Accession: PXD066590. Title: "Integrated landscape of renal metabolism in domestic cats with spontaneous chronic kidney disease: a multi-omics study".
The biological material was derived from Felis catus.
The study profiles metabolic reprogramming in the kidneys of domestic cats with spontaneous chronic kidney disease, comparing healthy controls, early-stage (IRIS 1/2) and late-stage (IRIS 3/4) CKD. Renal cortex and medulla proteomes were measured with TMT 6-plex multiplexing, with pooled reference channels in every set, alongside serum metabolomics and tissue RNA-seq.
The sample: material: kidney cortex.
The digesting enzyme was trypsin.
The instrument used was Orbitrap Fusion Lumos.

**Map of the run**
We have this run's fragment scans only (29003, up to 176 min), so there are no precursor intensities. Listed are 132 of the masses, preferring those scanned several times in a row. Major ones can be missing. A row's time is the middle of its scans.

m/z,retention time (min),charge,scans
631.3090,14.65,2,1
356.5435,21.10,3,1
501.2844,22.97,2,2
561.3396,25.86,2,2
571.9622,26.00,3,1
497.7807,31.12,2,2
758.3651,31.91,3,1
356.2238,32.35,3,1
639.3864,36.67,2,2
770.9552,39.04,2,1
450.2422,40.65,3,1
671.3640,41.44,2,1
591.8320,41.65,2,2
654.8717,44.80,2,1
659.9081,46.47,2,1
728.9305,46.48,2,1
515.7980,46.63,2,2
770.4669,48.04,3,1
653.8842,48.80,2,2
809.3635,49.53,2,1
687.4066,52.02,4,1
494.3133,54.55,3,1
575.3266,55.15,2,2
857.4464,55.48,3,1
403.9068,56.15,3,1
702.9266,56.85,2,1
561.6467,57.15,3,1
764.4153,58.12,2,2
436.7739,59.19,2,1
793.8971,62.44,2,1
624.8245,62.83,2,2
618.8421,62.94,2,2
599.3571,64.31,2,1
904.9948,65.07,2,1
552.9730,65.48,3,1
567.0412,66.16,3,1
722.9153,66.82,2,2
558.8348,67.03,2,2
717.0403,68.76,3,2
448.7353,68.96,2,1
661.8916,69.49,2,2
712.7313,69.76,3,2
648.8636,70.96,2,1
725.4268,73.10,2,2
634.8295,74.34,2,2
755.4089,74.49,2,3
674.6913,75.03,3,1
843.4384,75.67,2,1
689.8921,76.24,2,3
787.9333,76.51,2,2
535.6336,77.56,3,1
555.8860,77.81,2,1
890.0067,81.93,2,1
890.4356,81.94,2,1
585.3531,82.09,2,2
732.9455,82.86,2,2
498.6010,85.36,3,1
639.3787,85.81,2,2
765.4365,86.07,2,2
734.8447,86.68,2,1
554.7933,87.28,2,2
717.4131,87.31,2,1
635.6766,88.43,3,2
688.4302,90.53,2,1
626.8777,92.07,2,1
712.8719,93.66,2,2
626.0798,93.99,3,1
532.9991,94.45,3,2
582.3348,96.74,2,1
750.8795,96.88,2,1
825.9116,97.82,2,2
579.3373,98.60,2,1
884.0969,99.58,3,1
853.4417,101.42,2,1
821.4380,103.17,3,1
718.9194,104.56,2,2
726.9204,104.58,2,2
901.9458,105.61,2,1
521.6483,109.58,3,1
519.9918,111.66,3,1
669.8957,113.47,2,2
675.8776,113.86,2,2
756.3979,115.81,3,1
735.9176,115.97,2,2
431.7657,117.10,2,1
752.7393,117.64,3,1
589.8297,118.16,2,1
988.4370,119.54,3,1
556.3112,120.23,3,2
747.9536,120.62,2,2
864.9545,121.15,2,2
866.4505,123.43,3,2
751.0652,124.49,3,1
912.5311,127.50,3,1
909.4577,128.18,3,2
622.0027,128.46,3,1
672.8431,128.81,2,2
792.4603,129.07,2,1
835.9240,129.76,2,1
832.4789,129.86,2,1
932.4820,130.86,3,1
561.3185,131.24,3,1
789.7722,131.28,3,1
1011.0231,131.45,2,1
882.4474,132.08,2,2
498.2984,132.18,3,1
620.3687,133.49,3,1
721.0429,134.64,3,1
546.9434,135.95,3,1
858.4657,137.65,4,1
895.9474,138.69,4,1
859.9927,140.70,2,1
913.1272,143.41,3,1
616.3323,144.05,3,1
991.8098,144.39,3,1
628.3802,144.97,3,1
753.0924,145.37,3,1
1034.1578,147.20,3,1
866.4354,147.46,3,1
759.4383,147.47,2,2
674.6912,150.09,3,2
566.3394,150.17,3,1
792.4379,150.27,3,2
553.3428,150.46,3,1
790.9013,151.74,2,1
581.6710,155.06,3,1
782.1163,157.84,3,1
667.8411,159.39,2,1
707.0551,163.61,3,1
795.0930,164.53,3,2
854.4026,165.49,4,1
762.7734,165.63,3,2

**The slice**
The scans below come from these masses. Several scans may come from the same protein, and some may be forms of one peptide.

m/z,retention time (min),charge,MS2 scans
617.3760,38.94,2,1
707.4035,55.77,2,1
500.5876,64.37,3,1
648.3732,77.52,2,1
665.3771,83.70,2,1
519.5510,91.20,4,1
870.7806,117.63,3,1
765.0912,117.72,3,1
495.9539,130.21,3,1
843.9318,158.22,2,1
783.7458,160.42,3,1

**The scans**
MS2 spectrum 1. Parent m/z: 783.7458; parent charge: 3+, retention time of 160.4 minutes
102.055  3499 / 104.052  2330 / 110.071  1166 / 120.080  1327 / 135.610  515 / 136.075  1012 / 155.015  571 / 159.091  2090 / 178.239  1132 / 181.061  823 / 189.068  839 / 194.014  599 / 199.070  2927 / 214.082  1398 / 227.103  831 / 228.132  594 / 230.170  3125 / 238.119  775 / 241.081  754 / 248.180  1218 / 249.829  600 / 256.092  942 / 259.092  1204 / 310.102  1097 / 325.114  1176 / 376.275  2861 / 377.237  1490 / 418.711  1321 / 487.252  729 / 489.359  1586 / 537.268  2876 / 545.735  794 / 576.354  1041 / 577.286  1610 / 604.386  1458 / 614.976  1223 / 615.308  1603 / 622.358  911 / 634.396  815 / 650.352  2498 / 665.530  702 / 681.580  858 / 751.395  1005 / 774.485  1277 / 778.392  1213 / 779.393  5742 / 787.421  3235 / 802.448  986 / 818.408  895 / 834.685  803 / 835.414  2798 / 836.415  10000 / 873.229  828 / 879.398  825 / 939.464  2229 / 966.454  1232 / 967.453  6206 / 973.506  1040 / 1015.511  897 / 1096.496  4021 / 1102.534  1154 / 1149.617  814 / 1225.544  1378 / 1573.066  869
Possible peptides:
- (tmt)-EMSPLWEMVQDGIDLK(tmt) (confidence 0.99)
Annotated peaks: 376.275 = y1+; 489.359 = y2+; 604.386 = y3+; 774.485 = y5+; 577.286 = b3+; 787.421 = b5+; 973.506 = b6+; 1102.534 = b7+; 102.055 = Imm-E; 104.052 = Imm-M; 159.091 = Imm-W; 230.170 = intact tag

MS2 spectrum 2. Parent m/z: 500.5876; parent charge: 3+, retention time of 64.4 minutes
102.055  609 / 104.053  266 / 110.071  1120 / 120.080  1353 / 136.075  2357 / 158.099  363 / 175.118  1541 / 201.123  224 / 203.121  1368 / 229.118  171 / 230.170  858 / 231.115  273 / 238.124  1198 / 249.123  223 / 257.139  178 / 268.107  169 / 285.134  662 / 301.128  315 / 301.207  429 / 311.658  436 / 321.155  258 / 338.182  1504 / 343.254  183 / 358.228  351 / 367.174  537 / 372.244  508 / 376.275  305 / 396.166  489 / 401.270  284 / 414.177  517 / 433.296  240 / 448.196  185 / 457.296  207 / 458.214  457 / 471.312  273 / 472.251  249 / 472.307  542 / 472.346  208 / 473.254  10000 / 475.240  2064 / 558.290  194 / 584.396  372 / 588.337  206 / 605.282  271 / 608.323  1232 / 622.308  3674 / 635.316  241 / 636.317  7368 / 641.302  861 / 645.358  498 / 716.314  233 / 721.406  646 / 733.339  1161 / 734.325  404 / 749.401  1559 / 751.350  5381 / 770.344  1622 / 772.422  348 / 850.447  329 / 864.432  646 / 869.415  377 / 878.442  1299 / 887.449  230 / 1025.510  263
Possible peptides:
- (tmt)-AGDYIEFHYR (confidence 0.99)
Annotated peaks: 175.118 = y1+; 338.182 = y2+; 475.240 = y3+; 238.124 = y3++; 622.308 = y4+; 311.658 = y4++; 751.350 = y5+; 864.432 = y6+; 301.207 = b1+; 358.228 = b2+; 473.254 = b3+; 636.317 = b4+; 749.401 = b5+; 878.442 = b6+; 1025.510 = b7+; 321.155 = y2-NH3+; 458.214 = y3-NH3+; 605.282 = y4-NH3+; 733.339 = y5-H2O+; 734.325 = y5-NH3+; 367.174 = y5-H2O++; 608.323 = a4+; 721.406 = a5+; 850.447 = a6+; 257.139 = int FH-CO; 285.134 = int FH; 301.128 = int HY; 396.166 = int EFH-H2O; 414.177 = int EFH; 448.196 = int FHY; 102.055 = Imm-E; 110.071 = Imm-H; 120.080 = Imm-F; 136.075 = Imm-Y; 230.170 = intact tag

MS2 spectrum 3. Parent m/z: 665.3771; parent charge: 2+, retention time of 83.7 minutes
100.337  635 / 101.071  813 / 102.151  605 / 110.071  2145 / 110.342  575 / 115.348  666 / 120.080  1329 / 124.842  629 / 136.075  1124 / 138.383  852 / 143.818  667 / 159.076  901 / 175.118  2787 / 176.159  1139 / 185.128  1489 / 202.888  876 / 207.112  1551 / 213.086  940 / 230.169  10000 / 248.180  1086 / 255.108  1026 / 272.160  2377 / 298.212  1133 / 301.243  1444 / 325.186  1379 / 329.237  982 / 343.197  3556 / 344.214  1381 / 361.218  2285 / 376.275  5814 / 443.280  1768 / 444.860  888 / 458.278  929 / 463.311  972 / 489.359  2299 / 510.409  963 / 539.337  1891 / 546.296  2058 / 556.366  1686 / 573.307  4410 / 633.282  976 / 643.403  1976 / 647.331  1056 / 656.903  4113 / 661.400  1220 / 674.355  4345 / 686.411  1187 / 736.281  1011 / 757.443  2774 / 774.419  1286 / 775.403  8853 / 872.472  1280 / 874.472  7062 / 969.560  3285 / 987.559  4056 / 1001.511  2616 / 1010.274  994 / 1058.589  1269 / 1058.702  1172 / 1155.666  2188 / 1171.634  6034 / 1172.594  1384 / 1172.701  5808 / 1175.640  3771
Possible peptides:
- (tmt)-VEDAFYK(tmt) (confidence 0.99)
Annotated peaks: 376.275 = y1+; 539.337 = y2+; 686.411 = y3+; 757.443 = y4+; 872.472 = y5+; 1001.511 = y6+; 329.237 = b1+; 458.278 = b2+; 573.307 = b3+; 301.243 = a1+; 120.080 = Imm-F; 136.075 = Imm-Y; 230.169 = intact tag

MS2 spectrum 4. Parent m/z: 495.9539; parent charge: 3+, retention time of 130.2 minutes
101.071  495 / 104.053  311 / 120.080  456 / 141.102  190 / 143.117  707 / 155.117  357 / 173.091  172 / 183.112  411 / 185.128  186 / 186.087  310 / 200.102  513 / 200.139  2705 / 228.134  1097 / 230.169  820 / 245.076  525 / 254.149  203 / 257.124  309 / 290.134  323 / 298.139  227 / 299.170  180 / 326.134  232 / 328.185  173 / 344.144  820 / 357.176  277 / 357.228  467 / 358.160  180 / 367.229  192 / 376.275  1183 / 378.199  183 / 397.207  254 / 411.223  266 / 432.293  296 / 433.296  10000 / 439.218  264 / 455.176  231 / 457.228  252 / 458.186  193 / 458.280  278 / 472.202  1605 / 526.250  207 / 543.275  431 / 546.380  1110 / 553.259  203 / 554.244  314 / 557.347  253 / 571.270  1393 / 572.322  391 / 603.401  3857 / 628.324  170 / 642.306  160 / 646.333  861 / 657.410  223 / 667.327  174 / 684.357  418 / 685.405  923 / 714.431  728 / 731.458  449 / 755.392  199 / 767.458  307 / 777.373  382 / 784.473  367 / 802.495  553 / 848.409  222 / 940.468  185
Possible peptides:
- NIEDVIAQGIGK(tmt) (confidence 0.99)
Annotated peaks: 376.275 = y1+; 433.296 = y2+; 546.380 = y3+; 603.401 = y4+; 731.458 = y5+; 802.495 = y6+; 228.134 = b2+; 357.176 = b3+; 472.202 = b4+; 571.270 = b5+; 684.357 = b6+; 755.392 = b7+; 940.468 = b9+; 714.431 = y5-NH3+; 455.176 = b4-NH3+; 553.259 = b5-H2O+; 554.244 = b5-NH3+; 667.327 = b6-NH3+; 200.139 = a2+; 543.275 = a5+; 185.128 = int IA; 186.087 = int QG; 200.102 = int AQ; 245.076 = int ED; 257.124 = int AQG; 299.170 = int QGI; 326.134 = int EDV-H2O; 328.185 = int DVI; 344.144 = int EDV; 358.160 = int IED; 457.228 = int IEDV; 101.071 = Imm-Q; 230.169 = intact tag

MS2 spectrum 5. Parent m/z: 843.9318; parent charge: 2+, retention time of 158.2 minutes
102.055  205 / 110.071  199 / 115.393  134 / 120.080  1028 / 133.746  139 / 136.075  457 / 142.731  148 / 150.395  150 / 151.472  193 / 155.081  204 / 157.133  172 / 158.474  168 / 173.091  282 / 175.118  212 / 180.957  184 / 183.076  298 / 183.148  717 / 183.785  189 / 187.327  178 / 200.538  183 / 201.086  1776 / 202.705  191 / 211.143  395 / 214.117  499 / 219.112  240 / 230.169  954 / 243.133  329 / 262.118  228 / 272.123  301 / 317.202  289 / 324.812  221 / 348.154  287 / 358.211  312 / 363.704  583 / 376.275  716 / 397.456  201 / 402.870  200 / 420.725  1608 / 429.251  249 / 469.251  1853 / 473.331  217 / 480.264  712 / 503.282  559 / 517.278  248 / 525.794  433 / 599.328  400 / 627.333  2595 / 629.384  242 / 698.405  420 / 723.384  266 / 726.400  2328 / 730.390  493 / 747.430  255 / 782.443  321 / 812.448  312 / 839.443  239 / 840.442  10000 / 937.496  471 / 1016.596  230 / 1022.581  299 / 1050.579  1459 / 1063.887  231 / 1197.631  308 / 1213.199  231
Possible peptides:
- (tmt)-SYFVNPLFAEAEA (confidence 0.99)
Annotated peaks: 317.202 = b1+; 480.264 = b2+; 627.333 = b3+; 726.400 = b4+; 840.442 = b5+; 937.496 = b6+; 1050.579 = b7+; 201.086 = y2-H2O+; 272.123 = y3-H2O+; 698.405 = a4+; 812.448 = a5+; 1022.581 = a7+; 183.148 = int PL-CO; 211.143 = int PL; 214.117 = int VN; 219.112 = int FA; 348.154 = int FAE; 358.211 = int PLF; 429.251 = int PLFA; 102.055 = Imm-E; 120.080 = Imm-F; 136.075 = Imm-Y; 230.169 = intact tag

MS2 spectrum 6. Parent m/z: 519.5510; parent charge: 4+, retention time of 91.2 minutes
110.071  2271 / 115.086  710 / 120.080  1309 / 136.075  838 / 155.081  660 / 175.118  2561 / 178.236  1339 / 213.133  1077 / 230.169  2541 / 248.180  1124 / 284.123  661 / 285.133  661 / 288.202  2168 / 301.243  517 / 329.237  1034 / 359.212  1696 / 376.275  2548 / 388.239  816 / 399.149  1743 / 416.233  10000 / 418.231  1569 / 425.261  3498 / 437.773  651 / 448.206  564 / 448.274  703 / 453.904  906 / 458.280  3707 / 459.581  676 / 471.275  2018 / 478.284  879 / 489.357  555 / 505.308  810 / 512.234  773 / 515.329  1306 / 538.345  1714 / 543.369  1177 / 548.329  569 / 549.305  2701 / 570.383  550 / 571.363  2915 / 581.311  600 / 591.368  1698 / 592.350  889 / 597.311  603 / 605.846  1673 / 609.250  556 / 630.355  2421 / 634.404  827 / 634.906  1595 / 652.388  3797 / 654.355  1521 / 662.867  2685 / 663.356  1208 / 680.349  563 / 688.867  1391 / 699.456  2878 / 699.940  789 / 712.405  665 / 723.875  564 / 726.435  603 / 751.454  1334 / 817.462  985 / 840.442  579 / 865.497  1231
Possible peptides:
- VELK(tmt)PGEDLNVNIHLR (confidence 0.99)
Annotated peaks: 175.118 = y1+; 288.202 = y2+; 425.261 = y3+; 213.133 = y3++; 538.345 = y4+; 652.388 = y5+; 751.454 = y6+; 865.497 = y7+; 688.867 = y12++; 459.581 = y12+++; 699.456 = b4+; 549.305 = b8++; 605.846 = b9++; 662.867 = b10++; 712.405 = b11++; 680.349 = y12-NH3++; 654.355 = b10-NH3++; 284.123 = int PGE; 399.149 = int PGED; 512.234 = int PGEDL; 110.071 = Imm-H; 230.169 = intact tag

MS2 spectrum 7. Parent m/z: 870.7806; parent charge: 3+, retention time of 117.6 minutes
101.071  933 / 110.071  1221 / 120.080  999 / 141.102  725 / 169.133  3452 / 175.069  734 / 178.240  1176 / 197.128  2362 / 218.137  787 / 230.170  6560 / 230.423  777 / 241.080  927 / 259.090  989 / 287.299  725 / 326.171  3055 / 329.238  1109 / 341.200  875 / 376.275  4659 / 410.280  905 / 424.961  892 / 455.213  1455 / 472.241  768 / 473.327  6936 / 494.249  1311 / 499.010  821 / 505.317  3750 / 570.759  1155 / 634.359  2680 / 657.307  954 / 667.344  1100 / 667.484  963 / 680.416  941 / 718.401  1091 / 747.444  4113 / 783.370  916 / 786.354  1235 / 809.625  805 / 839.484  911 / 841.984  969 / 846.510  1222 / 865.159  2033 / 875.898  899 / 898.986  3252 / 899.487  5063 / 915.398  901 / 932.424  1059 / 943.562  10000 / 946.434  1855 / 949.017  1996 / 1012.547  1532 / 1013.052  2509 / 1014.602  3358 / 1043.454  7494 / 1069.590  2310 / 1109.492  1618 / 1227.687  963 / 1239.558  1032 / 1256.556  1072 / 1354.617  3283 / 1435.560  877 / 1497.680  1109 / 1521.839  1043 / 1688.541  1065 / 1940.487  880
Possible peptides:
- VWAHYEEQPVEEVAPVLEEK(tmt) (confidence 0.99)
Annotated peaks: 376.275 = y1+; 505.317 = y2+; 634.359 = y3+; 747.444 = y4+; 846.510 = y5+; 943.562 = y6+; 1014.602 = y7+; 494.249 = b4+; 657.307 = b5+; 786.354 = b6+; 915.398 = b7+; 1043.454 = b8+; 570.759 = b9++; 326.171 = int PVE; 455.213 = int PVEE; 101.071 = Imm-Q; 110.071 = Imm-H; 230.170 = intact tag

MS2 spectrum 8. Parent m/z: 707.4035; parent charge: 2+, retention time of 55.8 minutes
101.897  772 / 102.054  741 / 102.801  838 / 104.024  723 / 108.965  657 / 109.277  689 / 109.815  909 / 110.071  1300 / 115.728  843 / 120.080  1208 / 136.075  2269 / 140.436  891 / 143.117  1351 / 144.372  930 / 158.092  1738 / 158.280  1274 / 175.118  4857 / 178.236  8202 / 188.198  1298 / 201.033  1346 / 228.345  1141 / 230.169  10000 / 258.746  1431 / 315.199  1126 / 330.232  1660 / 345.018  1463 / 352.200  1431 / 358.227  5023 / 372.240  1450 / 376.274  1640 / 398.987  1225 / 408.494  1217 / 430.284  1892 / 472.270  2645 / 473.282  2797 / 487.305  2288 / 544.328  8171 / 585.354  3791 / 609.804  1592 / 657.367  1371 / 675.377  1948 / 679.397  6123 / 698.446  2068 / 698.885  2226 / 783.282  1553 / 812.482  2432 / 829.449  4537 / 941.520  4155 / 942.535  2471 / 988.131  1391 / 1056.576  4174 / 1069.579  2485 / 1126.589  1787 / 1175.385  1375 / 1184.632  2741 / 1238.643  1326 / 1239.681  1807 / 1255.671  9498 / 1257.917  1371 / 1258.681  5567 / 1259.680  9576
Possible peptides:
- (tmt)-QNLLNEQGLR (confidence 0.99)
Annotated peaks: 175.118 = y1+; 473.282 = y4+; 829.449 = y7+; 942.535 = y8+; 1056.576 = y9+; 358.227 = b1+; 472.270 = b2+; 585.354 = b3+; 812.482 = b5+; 941.520 = b6+; 1069.579 = b7+; 1239.681 = b9+; 158.092 = y1-NH3+; 330.232 = a1+; 698.885 = precursor-NH3++; 102.054 = Imm-E; 230.169 = intact tag

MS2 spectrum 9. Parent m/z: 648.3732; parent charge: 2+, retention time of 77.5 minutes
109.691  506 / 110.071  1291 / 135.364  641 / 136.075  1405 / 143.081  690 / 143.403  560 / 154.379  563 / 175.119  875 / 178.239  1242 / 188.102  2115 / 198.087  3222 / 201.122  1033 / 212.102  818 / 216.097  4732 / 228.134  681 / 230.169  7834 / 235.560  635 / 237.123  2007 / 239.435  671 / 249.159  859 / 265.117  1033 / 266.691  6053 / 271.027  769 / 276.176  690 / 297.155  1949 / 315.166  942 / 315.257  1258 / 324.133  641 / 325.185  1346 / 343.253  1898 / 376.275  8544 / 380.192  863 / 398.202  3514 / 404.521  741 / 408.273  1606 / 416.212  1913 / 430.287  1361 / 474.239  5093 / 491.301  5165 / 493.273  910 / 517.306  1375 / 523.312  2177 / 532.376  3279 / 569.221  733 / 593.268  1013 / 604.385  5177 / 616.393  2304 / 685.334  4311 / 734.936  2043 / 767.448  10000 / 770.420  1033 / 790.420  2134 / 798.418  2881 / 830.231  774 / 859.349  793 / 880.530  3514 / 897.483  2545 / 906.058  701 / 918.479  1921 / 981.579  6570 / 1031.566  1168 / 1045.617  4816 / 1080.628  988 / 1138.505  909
Possible peptides:
- NTVTIYLDK(tmt) (confidence 0.99)
Annotated peaks: 376.275 = y1+; 491.301 = y2+; 604.385 = y3+; 767.448 = y4+; 880.530 = y5+; 981.579 = y6+; 216.097 = b2+; 315.166 = b3+; 416.212 = b4+; 198.087 = b2-H2O+; 297.155 = b3-H2O+; 398.202 = b4-H2O+; 188.102 = a2+; 201.122 = int TV; 136.075 = Imm-Y; 230.169 = intact tag

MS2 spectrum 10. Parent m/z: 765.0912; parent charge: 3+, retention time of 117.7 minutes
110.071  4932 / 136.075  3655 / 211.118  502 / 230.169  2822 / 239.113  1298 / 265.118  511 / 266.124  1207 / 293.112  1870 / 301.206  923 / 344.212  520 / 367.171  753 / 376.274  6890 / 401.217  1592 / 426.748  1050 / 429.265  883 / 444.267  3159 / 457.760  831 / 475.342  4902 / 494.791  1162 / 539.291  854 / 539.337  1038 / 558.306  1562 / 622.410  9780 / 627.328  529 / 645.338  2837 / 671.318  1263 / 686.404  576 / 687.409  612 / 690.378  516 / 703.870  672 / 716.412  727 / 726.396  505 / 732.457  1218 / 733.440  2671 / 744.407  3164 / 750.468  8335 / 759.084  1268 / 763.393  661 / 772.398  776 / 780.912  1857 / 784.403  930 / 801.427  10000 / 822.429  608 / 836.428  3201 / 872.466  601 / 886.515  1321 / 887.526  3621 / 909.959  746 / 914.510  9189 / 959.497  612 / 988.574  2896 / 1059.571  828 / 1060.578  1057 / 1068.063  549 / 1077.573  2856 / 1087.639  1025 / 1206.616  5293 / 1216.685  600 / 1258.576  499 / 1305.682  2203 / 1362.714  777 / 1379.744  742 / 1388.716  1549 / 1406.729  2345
Possible peptides:
- (tmt)-AQESVGIYEVTHQFVK(tmt) (confidence 0.99)
Annotated peaks: 376.274 = y1+; 475.342 = y2+; 622.410 = y3+; 750.468 = y4+; 887.526 = y5+; 444.267 = y5++; 988.574 = y6+; 494.791 = y6++; 1087.639 = y7+; 1216.685 = y8+; 1379.744 = y9+; 690.378 = y9++; 301.206 = b1+; 429.265 = b2+; 558.306 = b3+; 645.338 = b4+; 744.407 = b5+; 801.427 = b6+; 914.510 = b7+; 1077.573 = b8+; 1206.616 = b9+; 1305.682 = b10+; 1406.729 = b11+; 772.398 = b12++; 836.428 = b13++; 909.959 = b14++; 959.497 = b15++; 732.457 = y4-H2O+; 733.440 = y4-NH3+; 1362.714 = y9-NH3+; 627.328 = b4-H2O+; 726.396 = b5-H2O+; 784.403 = b6-NH3+; 1059.571 = b8-H2O+; 1388.716 = b11-H2O+; 763.393 = b12-H2O++; 716.412 = a5+; 886.515 = a7+; 759.084 = precursor-H2O+++; 211.118 = int TH-CO; 239.113 = int TH; 265.118 = int YE-CO; 266.124 = int HQ; 293.112 = int YE; 367.171 = int THQ; 110.071 = Imm-H; 136.075 = Imm-Y; 230.169 = intact tag; 1060.578 = b8-H2O+ 13C

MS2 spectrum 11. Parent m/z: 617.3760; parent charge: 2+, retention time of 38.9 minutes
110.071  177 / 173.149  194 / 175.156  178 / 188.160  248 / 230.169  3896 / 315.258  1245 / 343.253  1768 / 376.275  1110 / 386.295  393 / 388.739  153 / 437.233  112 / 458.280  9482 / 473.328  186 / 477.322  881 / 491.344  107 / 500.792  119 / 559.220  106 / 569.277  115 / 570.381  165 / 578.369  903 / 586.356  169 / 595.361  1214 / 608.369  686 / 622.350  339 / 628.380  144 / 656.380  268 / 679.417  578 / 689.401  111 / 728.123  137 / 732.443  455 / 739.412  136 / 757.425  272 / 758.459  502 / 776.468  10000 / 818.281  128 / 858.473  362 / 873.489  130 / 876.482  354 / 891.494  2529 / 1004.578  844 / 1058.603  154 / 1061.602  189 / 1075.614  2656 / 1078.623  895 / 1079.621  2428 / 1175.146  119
Possible peptides:
- (tmt)-IDPTTTK(tmt) (confidence 0.99)
Annotated peaks: 376.275 = y1+; 477.322 = y2+; 578.369 = y3+; 679.417 = y4+; 776.468 = y5+; 388.739 = y5++; 891.494 = y6+; 343.253 = b1+; 458.280 = b2+; 656.380 = b4+; 757.425 = b5+; 858.473 = b6+; 758.459 = y5-H2O+; 873.489 = y6-H2O+; 739.412 = b5-H2O+; 315.258 = a1+; 628.380 = a4+; 608.369 = precursor-H2O++; 230.169 = intact tag

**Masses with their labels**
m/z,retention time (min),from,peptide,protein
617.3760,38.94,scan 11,(tmt)-IDPTTTK(tmt),Complement C3 (A0ABI8ASN1)
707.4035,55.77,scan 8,(tmt)-QNLLNEQGLR,COL6A2
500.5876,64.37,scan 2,(tmt)-AGDYIEFHYR,Complement C3 (A0ABI8ASN1)
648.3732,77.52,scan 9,NTVTIYLDK(tmt),a variant or close relative of Complement C3 (A0ABI8ASN1)
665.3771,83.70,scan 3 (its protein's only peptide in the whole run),(tmt)-VEDAFYK(tmt),MTRES1 (rests on one peptide)
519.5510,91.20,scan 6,VELK(tmt)PGEDLNVNIHLR,Complement C3 (A0ABI8ASN1)
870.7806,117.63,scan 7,VWAHYEEQPVEEVAPVLEEK(tmt),SND1
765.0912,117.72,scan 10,(tmt)-AQESVGIYEVTHQFVK(tmt),CZIB
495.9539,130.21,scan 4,NIEDVIAQGIGK(tmt),RPLP2
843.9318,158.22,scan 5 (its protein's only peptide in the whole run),(tmt)-SYFVNPLFAEAEA,AMN (rests on one peptide)
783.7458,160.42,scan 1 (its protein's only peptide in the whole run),(tmt)-EMSPLWEMVQDGIDLK(tmt),NFS1 (rests on one peptide)

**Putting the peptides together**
- Scans 2, 6, 9 and 11: 4 peptides of Complement C3 (C3, A0ABI8ASN1) or of its close relatives.